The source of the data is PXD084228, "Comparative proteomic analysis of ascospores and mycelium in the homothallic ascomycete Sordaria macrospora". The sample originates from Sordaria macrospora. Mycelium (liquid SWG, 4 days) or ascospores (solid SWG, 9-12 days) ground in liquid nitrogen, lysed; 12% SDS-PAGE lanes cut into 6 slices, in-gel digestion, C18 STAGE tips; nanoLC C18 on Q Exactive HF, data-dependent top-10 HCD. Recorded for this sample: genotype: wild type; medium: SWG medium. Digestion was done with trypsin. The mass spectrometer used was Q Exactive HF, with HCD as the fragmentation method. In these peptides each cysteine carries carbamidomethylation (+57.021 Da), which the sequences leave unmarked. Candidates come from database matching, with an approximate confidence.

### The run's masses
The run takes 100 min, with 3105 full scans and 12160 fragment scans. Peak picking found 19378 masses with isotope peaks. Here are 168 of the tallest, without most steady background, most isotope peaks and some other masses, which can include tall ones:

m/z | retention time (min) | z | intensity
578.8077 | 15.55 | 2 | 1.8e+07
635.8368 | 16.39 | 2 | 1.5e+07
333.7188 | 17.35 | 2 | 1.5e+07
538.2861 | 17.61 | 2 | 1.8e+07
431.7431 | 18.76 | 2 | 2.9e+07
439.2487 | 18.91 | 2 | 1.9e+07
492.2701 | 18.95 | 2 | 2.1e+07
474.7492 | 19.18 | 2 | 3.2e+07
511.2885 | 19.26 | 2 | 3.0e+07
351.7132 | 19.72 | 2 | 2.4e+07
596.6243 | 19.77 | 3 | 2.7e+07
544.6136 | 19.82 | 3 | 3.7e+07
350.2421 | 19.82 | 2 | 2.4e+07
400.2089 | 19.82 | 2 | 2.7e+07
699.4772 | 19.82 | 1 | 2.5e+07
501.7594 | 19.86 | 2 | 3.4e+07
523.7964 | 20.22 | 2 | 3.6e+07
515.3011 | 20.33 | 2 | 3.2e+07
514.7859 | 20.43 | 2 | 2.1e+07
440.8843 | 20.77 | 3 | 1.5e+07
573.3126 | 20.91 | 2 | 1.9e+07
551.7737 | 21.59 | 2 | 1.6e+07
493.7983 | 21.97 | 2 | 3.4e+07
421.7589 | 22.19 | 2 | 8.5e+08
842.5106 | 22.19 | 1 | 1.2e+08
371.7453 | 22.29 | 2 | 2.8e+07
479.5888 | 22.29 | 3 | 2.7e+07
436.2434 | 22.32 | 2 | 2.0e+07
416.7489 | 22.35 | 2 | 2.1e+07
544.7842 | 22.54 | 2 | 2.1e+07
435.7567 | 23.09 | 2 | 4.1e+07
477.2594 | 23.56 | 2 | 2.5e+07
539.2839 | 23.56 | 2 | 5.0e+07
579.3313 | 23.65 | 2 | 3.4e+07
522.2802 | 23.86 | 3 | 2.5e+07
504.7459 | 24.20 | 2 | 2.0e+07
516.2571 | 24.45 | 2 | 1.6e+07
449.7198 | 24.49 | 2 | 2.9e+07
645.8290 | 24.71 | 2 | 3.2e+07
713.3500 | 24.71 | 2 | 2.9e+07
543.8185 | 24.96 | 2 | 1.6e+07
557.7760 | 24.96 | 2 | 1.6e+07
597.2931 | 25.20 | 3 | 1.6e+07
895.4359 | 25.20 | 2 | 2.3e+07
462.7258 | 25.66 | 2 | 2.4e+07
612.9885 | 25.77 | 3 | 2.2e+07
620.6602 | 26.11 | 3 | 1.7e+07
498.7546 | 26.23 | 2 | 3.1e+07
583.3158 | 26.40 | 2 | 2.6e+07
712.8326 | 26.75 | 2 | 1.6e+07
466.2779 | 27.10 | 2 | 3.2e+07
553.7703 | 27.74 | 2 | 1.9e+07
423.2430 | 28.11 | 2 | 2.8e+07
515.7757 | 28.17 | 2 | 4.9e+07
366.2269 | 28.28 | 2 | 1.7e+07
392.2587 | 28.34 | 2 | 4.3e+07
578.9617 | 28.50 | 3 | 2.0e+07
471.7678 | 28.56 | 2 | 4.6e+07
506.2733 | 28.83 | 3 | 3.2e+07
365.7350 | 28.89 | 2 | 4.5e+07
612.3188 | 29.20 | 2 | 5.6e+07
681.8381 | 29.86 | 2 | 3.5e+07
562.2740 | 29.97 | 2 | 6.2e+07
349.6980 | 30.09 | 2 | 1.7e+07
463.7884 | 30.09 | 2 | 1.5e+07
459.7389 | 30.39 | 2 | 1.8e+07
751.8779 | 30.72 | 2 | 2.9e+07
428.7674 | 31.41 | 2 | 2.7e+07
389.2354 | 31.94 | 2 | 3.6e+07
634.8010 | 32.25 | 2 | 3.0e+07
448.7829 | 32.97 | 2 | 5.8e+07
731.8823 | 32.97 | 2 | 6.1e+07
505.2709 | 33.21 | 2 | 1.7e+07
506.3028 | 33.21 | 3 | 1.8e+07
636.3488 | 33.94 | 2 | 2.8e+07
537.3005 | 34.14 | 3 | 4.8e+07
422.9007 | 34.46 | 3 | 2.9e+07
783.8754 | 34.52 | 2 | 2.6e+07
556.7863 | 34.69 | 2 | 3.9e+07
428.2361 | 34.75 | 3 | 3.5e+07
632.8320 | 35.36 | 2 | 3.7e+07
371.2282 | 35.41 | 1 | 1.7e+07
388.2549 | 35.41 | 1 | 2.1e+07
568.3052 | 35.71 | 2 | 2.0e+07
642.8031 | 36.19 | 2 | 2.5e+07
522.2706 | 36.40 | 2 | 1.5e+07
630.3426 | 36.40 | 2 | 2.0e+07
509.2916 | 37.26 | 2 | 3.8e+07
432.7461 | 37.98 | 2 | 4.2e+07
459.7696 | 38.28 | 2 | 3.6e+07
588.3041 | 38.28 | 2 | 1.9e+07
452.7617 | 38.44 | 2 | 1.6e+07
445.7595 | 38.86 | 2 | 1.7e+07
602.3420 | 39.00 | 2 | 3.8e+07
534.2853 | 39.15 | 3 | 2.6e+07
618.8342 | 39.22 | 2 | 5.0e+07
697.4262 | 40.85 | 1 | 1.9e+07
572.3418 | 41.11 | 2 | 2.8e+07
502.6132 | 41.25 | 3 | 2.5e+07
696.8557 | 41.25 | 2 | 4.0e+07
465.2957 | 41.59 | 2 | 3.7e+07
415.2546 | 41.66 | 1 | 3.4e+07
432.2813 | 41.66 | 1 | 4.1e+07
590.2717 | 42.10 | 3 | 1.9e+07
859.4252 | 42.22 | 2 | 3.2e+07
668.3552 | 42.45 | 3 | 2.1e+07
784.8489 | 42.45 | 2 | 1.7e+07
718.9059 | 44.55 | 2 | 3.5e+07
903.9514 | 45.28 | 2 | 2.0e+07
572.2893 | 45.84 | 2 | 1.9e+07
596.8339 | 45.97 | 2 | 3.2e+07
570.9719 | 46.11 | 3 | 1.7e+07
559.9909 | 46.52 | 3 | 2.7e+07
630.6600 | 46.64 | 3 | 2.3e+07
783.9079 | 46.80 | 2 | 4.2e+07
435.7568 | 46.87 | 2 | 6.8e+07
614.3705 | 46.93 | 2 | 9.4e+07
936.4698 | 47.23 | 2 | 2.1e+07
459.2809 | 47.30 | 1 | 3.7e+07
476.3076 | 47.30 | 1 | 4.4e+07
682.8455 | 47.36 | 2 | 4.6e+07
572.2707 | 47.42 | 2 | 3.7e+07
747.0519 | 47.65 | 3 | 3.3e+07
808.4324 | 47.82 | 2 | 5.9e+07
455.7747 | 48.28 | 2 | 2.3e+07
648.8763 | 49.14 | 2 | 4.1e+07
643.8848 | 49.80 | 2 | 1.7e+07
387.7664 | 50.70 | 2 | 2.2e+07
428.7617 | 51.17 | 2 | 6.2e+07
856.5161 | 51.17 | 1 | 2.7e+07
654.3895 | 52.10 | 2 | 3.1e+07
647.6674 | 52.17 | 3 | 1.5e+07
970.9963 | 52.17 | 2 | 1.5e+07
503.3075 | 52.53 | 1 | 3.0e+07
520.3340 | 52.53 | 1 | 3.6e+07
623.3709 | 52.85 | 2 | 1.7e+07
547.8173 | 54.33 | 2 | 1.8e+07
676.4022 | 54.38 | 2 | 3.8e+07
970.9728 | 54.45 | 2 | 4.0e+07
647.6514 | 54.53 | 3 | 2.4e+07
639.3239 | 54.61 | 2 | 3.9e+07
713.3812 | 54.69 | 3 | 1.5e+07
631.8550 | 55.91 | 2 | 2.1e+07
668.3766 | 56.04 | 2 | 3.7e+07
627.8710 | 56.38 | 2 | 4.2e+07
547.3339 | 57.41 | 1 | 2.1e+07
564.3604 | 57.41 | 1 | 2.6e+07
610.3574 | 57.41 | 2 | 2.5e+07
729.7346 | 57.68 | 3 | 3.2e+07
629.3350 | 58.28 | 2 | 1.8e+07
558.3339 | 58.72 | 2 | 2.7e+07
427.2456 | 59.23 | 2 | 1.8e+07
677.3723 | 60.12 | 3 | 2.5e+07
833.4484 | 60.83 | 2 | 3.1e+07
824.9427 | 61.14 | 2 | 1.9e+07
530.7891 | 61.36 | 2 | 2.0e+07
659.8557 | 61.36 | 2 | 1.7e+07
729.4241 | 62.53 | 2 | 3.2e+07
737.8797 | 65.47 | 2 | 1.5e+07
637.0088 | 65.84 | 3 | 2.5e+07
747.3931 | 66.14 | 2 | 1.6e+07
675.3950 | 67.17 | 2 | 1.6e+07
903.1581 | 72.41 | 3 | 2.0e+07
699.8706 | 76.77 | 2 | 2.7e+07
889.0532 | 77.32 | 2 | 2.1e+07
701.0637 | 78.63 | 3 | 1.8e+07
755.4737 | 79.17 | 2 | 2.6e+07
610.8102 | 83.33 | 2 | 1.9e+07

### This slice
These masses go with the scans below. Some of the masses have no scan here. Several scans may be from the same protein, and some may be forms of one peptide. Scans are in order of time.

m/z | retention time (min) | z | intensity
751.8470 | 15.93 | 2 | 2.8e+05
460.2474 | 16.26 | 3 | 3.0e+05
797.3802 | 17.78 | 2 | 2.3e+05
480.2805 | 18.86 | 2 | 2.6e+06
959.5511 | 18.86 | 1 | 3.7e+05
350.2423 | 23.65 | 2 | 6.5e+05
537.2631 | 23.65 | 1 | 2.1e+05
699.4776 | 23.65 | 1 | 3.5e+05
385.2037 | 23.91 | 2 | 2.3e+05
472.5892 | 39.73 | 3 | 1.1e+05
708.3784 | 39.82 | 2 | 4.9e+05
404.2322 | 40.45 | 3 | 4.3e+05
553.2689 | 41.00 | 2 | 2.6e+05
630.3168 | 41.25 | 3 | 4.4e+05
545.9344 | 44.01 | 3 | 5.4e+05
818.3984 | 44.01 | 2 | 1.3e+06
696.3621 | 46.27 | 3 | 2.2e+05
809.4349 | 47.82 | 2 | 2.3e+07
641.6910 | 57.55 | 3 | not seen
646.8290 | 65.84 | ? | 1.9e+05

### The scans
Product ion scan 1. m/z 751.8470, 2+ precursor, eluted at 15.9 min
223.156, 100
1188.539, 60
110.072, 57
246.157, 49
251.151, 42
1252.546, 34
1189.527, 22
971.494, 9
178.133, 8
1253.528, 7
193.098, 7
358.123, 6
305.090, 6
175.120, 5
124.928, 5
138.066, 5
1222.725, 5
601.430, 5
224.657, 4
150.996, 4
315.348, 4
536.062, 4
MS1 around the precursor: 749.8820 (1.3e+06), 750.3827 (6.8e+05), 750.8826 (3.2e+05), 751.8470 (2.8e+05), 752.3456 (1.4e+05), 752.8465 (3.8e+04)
Marked peaks: 175.120 y1 +R | 246.157 y2 +A | 1252.546 y12 | 251.151 b2 +HI | 971.494 y10-CH4SO | 1188.539 y12-CH4SO | 223.156 a2 | 110.072 imm. H
Peptide call: HIGCAM(+15.99)SGLQADAR [60%]

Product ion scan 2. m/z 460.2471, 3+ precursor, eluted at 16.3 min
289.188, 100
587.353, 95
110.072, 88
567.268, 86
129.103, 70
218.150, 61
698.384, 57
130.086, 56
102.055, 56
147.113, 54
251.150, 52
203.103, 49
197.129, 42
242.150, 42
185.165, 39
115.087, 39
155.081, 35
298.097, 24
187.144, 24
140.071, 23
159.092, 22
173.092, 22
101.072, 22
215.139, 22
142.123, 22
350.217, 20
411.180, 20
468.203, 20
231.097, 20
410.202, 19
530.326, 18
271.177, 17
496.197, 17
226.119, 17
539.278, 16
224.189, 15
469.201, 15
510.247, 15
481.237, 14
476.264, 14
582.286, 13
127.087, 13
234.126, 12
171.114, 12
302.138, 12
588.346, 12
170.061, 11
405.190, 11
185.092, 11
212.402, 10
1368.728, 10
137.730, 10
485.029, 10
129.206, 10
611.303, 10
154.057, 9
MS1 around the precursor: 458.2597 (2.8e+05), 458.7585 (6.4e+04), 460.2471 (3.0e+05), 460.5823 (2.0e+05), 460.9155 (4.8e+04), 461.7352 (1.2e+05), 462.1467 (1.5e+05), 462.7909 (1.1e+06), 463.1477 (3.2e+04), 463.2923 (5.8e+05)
Marked peaks: 147.113 y1 +K | 218.150 y2 +A | 289.188 y3 +A | 530.326 y6 +AGL | 587.353 y7 +G | 350.217 b3 +VLH | 510.247 b4 +C | 567.268 b5 +G | 129.103 y1-H2O | 130.086 y1-NH3 | 271.177 y3-H2O | 698.384 y8-NH3 | 185.165 a2 | 539.278 a5 | 127.087 GP-CO internal | 155.081 GP internal | 171.114 GL internal | 226.119 PQ internal | 242.150 AGL internal | 251.150 LH internal | 298.097 HC internal | 411.180 LHC internal | 468.203 LHCG internal | 101.072 imm. Q | 110.072 imm. H
Peptide call: VLHCGPQGAGLAAK [99%]

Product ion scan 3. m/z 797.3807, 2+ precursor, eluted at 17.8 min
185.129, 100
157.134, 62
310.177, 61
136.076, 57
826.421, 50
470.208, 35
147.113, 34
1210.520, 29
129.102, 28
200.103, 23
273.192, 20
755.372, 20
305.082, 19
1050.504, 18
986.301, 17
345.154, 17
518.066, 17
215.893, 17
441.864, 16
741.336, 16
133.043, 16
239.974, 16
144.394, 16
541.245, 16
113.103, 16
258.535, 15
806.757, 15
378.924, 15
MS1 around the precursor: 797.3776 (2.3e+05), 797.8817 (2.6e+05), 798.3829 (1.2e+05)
Marked peaks: 147.113 y1 +K | 310.177 y2 +Y | 470.208 y3 +C | 541.245 y4 +A | 755.372 y6 +TL | 826.421 y7 +A | 1050.504 y9 +SH | 185.129 b2 +IA | 129.102 y1-H2O | 157.134 a2 | 200.103 AQ internal | 133.043 imm. C(cam) | 136.076 imm. Y
Peptide call: IAAQCSHATLACYK [99%]

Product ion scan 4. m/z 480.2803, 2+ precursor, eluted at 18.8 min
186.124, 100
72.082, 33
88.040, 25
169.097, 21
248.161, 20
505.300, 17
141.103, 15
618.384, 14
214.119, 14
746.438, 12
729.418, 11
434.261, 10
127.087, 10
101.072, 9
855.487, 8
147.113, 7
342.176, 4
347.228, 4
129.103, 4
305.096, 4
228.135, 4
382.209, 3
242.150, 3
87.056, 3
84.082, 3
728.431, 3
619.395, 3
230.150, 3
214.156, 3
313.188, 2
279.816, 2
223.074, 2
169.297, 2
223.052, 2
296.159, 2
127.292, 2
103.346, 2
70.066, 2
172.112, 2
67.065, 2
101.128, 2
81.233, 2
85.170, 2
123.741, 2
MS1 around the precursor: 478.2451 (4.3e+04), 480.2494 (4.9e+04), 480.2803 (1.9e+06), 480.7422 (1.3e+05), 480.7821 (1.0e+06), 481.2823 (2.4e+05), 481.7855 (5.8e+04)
Marked peaks: 147.113 y1 +K | 248.161 y2 +T | 347.228 y3 +V | 434.261 y4 +S | 505.300 y5 +A | 618.384 y6 +L | 746.438 y7 +Q | 214.119 b2 +NV | 342.176 b3 +Q | 129.103 y1-H2O | 230.150 y2-H2O | 728.431 y7-H2O | 729.418 y7-NH3 | 87.056 a1 | 186.124 a2 | 214.156 QL-CO internal | 228.135 VQ internal | 242.150 QL internal | 313.188 QLA internal | 72.082 imm. V | 84.082 imm. K-NH3 | 101.072 imm. Q
Peptide call: NVQLASVTK [99%]

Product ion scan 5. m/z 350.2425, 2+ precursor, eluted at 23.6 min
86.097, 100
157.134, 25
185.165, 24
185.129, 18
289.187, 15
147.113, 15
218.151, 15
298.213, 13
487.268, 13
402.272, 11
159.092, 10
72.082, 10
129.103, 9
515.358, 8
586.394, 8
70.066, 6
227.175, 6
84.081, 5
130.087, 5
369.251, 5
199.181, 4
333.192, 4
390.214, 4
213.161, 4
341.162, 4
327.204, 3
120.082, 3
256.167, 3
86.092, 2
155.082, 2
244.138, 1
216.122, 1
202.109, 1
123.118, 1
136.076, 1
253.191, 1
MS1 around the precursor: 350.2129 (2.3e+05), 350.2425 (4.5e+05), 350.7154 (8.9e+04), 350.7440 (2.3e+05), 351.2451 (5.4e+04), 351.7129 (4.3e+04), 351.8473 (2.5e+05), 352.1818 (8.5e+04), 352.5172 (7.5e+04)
Marked peaks: 147.113 y1 +K | 218.151 y2 +A | 289.187 y3 +A | 402.272 y4 +L | 515.358 y5 +I | 586.394 y6 +A | 185.129 b2 +LA | 298.213 b3 +I | 129.103 y1-H2O | 130.087 y1-NH3 | 157.134 a2 | 199.181 IL-CO internal | 227.175 IL internal | 256.167 LAA internal | 369.251 AILA internal | 84.081 imm. K-NH3 | 86.097 imm. L/I
Peptide call: LAILAAK [99%]

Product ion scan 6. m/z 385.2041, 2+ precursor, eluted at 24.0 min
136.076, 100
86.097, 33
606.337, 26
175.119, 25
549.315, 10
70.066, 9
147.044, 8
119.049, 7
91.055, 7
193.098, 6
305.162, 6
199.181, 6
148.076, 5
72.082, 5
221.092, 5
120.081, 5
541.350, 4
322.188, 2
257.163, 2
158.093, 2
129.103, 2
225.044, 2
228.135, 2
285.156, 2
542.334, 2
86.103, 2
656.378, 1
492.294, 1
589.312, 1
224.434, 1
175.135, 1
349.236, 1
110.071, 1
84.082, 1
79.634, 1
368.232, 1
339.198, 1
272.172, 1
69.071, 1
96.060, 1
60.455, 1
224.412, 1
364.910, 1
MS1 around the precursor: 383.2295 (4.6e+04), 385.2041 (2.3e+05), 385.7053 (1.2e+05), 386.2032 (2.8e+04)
Marked peaks: 175.119 y1 +R | 322.188 y2 +F | 492.294 y4 +GL | 549.315 y5 +G | 606.337 y6 +G | 221.092 b2 +YG | 158.093 y1-NH3 | 305.162 y2-NH3 | 589.312 y6-NH3 | 193.098 a2 | 228.135 GGL internal | 285.156 GGGL internal | 86.097 imm. L/I | 120.081 imm. F | 136.076 imm. Y
Peptide call: YGGGLFR [99%]

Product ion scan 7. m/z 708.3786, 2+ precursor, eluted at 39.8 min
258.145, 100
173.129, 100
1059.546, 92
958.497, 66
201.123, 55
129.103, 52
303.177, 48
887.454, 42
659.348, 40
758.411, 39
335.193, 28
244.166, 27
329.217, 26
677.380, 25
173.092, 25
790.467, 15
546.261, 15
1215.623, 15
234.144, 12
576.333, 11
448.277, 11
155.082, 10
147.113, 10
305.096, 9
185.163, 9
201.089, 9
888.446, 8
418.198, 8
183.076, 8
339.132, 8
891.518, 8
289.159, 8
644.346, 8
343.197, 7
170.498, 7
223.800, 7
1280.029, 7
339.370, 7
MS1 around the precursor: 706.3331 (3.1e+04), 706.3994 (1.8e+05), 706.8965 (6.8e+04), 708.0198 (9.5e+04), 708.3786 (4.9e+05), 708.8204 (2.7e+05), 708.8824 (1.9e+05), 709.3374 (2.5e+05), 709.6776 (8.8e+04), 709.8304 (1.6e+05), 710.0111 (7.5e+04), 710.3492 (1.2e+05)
Marked peaks: 303.177 y3 +AGR | 418.198 y4 +D | 546.261 y5 +Q | 659.348 y6 +I | 758.411 y7 +V | 887.454 y8 +E | 958.497 y9 +A | 1059.546 y10 +T | 1215.623 y12 +GV | 201.123 b2 +SL | 258.145 b3 +G | 173.129 a2 | 155.082 TA-H2O internal | 173.092 TA internal
Peptide call: SLGVTAEVIQDAGR [99%]

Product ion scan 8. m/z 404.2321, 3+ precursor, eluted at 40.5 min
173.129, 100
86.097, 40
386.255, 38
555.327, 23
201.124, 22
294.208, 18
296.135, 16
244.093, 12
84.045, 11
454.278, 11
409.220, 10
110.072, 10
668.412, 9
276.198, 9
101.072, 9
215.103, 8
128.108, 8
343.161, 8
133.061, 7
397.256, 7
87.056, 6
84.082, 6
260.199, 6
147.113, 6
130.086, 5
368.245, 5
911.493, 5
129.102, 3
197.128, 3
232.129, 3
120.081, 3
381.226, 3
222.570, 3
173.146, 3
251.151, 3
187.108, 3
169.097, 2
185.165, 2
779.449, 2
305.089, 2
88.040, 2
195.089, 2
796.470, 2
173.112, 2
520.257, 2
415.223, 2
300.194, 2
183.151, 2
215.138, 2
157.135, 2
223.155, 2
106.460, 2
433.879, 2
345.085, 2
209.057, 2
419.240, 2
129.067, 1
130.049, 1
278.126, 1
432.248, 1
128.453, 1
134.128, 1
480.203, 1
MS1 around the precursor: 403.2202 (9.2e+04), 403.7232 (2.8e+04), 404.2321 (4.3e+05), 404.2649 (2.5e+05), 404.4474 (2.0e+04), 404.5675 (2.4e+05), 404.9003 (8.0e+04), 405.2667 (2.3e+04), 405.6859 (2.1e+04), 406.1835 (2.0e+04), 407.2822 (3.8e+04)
Marked peaks: 147.113 y1 +K | 260.199 y2 +L | 397.256 y3 +H | 454.278 y4 +G | 555.327 y5 +T | 668.412 y6 +I | 796.470 y7 +Q | 911.493 y8 +D | 201.124 b2 +SL | 300.194 b3 +V | 415.223 b4 +D | 129.102 y1-H2O | 130.086 y1-NH3 | 779.449 y7-NH3 | 173.129 a2 | 187.108 VD-CO internal | 195.089 GH internal | 197.128 IT-H2O internal | 215.103 VD internal | 215.138 IT internal | 223.155 HL-CO internal | 244.093 DQ internal | 251.151 HL internal | 278.126 TGH-H2O internal | 296.135 TGH internal | 343.161 VDQ internal | 409.220 ITGH internal | 84.045 imm. Q-NH3 | 84.082 imm. K-NH3 | 86.097 imm. L/I | 88.040 imm. D | 101.072 imm. Q | 110.072 imm. H
Peptide call: SLVDQITGHLK [99%]

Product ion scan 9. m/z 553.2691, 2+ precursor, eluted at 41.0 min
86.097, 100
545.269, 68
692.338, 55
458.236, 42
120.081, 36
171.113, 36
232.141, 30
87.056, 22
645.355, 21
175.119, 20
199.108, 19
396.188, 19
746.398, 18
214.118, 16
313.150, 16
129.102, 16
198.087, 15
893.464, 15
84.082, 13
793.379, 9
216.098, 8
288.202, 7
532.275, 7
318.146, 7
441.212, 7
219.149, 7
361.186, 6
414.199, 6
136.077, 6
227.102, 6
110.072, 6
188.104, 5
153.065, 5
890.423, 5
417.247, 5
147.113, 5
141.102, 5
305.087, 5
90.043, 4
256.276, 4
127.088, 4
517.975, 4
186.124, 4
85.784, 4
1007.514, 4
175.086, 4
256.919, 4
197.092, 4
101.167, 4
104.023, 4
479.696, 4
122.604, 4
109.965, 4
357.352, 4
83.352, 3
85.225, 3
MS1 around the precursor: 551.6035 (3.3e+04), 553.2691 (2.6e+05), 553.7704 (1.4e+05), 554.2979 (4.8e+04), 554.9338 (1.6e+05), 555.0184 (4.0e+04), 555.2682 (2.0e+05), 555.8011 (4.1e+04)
Marked peaks: 175.119 y1 +R | 232.141 y2 +G | 361.186 y3 +E | 458.236 y4 +P | 545.269 y5 +S | 692.338 y6 +F | 793.379 y7 +T | 199.108 b2 +(+27.99)-GI | 313.150 b3 +N | 414.199 b4 +T | 441.212 y4-NH3 | 396.188 b4-H2O | 171.113 a2 | 188.104 NT-CO internal | 198.087 NT-H2O internal | 216.098 NT internal | 227.102 PE internal | 86.097 imm. L/I | 87.056 imm. N | 120.081 imm. F
Peptide call: (+27.99)-GINTFSPEGR [90%]

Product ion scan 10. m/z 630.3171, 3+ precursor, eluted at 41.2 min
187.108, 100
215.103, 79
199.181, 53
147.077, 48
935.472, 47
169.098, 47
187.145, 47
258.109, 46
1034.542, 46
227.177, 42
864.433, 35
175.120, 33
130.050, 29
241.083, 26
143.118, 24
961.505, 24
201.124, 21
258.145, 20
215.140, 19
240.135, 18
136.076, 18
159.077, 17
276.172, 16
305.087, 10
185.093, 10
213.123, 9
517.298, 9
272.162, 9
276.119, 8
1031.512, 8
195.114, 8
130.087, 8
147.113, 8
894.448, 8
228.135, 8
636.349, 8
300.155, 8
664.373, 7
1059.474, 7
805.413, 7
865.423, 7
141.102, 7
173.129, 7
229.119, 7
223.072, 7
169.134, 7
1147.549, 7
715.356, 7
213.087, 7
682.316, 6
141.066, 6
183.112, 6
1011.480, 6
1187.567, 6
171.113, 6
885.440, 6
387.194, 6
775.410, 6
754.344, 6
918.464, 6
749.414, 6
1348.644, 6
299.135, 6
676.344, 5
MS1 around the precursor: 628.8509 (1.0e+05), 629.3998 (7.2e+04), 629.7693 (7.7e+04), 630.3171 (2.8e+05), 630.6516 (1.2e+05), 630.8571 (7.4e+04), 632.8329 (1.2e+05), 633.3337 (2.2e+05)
Marked peaks: 147.077 y1 +Q | 276.119 y2 +E | 517.298 y4 +KL | 664.373 y5 +F | 894.448 y7 +TE | 1031.512 y8 +H | 215.103 b2 +VD | 130.050 y1-NH3 | 258.109 y2-H2O | 775.410 y6-H2O | 187.108 a2 | 240.135 VGT-H2O internal | 258.145 VGT internal | 272.162 TGL internal
Peptide call: VDVGTTGLDHTEFKLEQ [90%]

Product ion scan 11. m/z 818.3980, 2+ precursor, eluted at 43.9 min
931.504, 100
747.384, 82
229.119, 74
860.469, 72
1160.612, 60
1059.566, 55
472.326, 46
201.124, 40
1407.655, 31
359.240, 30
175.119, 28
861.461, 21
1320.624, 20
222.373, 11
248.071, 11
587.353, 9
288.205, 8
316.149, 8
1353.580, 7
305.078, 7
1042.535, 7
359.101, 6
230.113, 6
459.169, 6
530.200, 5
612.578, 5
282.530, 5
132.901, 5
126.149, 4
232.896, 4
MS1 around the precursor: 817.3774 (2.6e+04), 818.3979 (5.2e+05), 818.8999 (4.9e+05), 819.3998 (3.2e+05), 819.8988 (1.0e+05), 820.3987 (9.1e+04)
Marked peaks: 175.119 y1 +R | 288.205 y2 +L | 359.240 y3 +A | 472.326 y4 +L | 587.353 y5 +D | 747.384 y6 +C | 860.469 y7 +I | 931.504 y8 +A | 1059.566 y9 +Q | 1160.612 y10 +T | 229.119 b2 +VE | 316.149 b3 +S | 1042.535 y9-NH3 | 201.124 a2 | 230.113 TQ internal | 248.071 SC internal
Peptide call: VESCTQAICDLALR [99%]

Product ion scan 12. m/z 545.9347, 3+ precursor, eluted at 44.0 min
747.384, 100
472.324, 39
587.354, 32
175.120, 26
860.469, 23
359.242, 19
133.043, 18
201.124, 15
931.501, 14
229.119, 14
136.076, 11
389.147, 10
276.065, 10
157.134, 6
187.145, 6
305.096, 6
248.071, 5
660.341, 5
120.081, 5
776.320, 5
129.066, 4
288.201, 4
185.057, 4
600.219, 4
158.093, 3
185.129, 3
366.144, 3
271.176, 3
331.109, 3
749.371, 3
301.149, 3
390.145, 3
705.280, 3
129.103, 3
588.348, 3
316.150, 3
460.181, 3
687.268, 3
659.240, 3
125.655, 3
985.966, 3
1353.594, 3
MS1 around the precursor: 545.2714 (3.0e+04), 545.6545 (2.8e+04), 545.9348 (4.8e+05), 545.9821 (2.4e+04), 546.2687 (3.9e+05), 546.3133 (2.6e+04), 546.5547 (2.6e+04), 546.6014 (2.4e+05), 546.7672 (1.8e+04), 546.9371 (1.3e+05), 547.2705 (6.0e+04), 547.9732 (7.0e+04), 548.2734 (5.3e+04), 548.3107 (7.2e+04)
The same neutral mass as scan 11, in a different charge state and at about the same time. Recurring here: scan 11's y1, y2, y3, y4, y5, y6, y7 and y8.
Marked peaks: 175.120 y1 +R | 288.201 y2 +L | 359.242 y3 +A | 472.324 y4 +L | 587.354 y5 +D | 747.384 y6 +C | 860.469 y7 +I | 931.501 y8 +A | 229.119 b2 +VE | 316.150 b3 +S | 705.280 b6 +CTQ | 776.320 b7 +A | 158.093 y1-NH3 | 271.176 y2-NH3 | 687.268 b6-H2O | 201.124 a2 | 157.134 AI-CO internal | 185.129 AI internal | 248.071 SC internal | 276.065 CD internal | 301.149 TQA internal | 389.147 ICD internal | 390.145 CTQ internal | 133.043 imm. C(cam)
Peptide call: VESCTQAICDLALR [99%]

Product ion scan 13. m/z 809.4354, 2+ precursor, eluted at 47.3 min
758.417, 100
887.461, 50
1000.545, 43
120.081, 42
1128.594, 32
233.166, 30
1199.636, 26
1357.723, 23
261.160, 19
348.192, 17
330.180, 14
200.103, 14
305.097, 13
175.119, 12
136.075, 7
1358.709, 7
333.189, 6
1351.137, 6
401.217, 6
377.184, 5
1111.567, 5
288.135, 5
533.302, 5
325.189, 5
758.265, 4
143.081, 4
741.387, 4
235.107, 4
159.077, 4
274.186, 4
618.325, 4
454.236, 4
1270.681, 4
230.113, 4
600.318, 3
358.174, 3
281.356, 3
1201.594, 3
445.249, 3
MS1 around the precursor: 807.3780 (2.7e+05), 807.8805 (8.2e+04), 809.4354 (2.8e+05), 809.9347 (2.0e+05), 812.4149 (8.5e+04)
Marked peaks: 175.119 y1 +R | 333.189 y3 +SA | 533.302 y5 +SL | 758.417 y7 +PQ | 887.461 y8 +E | 1000.545 y9 +L | 1128.594 y10 +Q | 1199.636 y11 +A | 600.318 y11++ | 1270.681 y12 +A | 1357.723 y13 +S | 261.160 b2 +LF | 348.192 b3 +S | 618.325 b6 +AAQ | 741.387 y7-NH3 | 1111.567 y10-NH3 | 330.180 b3-H2O | 401.217 b4-H2O | 233.166 a2 | 143.081 AA internal | 159.077 SA internal | 200.103 AQ internal | 230.113 SAA internal | 235.107 FS internal | 358.174 SAAQ internal | 377.184 FSAA internal | 120.081 imm. F
Peptide call: LFSAAQLEPQSLSAR [99%]

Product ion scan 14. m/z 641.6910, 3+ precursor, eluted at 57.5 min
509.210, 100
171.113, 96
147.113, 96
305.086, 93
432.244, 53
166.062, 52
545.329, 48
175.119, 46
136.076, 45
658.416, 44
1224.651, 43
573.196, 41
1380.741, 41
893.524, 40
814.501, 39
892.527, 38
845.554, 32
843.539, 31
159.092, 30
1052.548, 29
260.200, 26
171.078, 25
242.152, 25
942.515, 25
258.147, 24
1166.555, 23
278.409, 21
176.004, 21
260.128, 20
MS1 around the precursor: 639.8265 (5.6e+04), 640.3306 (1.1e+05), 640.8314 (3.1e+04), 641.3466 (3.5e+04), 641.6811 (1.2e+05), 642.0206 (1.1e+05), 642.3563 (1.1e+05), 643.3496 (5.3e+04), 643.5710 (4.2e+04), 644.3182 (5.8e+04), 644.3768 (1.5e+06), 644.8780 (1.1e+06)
Marked peaks: 147.113 y1 +K | 432.244 y4 +GVE | 545.329 y5 +L | 658.416 y6 +I | 814.501 y8 +GV | 1052.548 y10 +SE(+21.98) | 1224.651 y12 +AT | 1380.741 y14 +GV | 171.113 b2 +LG | 258.147 b3 +S | 1166.555 b13 | 242.152 AIG internal
Peptide call: LGSTAIGVATSEGVILGVEK + a sodium ion in place of a proton (+21.982 Da) (site open) [90%]

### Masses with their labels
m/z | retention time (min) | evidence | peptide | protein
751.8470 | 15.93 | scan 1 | HIGCAM(+15.99)SGLQADAR (uncertain) | Proteasome subunit alpha type (A0A8S9A458), if the peptide is right
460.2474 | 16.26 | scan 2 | VLHCGPQGAGLAAK | 3-hydroxyisobutyrate dehydrogenase (A0A8S8ZUH6)
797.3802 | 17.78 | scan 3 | IAAQCSHATLACYK | peptidyl-tRNA hydrolase (A0A8S8ZMI5)
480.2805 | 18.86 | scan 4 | NVQLASVTK | Proteasome subunit alpha type (A0A8S9A458)
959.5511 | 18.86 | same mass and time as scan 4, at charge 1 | NVQLASVTK | Proteasome subunit alpha type (A0A8S9A458)
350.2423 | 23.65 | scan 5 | LAILAAK | 3-hydroxyisobutyrate dehydrogenase (A0A8S8ZUH6)
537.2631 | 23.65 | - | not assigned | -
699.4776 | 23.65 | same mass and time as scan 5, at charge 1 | LAILAAK | 3-hydroxyisobutyrate dehydrogenase (A0A8S8ZUH6)
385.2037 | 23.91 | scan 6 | YGGGLFR | SMP-30/Gluconolactonase/LRE-like region domain-containing protein (A0A8S8ZM65)
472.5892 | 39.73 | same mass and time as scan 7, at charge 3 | SLGVTAEVIQDAGR | peptidyl-tRNA hydrolase (A0A8S8ZMI5)
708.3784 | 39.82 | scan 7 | SLGVTAEVIQDAGR | peptidyl-tRNA hydrolase (A0A8S8ZMI5)
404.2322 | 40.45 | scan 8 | SLVDQITGHLK | peptidyl-tRNA hydrolase (A0A8S8ZMI5)
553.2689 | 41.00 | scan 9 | (+27.99)-GINTFSPEGR | Proteasome subunit alpha type (A0A8S9A458)
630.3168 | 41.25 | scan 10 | VDVGTTGLDHTEFKLEQ | SMP-30/Gluconolactonase/LRE-like region domain-containing protein (A0A8S8ZM65)
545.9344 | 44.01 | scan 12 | VESCTQAICDLALR | Proteasome subunit alpha type (A0A8S9A458)
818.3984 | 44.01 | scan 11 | VESCTQAICDLALR | Proteasome subunit alpha type (A0A8S9A458)
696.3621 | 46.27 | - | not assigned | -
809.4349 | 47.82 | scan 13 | LFSAAQLEPQSLSAR | peptidyl-tRNA hydrolase (A0A8S8ZMI5)
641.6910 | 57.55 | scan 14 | LGSTAIGVATSEGVILGVEK with a sodium ion in place of a proton (+21.982 Da) (unlocalised) | Proteasome subunit alpha type (A0A8S9A458)
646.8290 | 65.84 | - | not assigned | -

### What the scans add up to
- Scans 2 and 5: 2 peptides of 3-hydroxyisobutyrate dehydrogenase (SMACR_04681, A0A8S8ZUH6). These scans cover residues 199-212 and 291-297 of its 338 residues.
- Scans 3, 7, 8 and 13: 4 peptides of peptidyl-tRNA hydrolase (SMACR_06225, A0A8S8ZMI5). These scans cover residues 222-235, 237-251, 283-296 and 315-325 of its 327 residues.
- Scans 4, 9, 11, 12 and 14: 4 peptides of Proteasome subunit alpha type (SMACR_01694, A0A8S9A458). These scans cover residues 11-20, 33-52, 109-122 and 215-223 of its 245 residues. Scan 1 may belong here too.
- Scans 6 and 10: 2 peptides of SMP-30/Gluconolactonase/LRE-like region domain-containing protein (SMACR_06488, A0A8S8ZM65). These scans cover residues 283-306 of its 306 residues.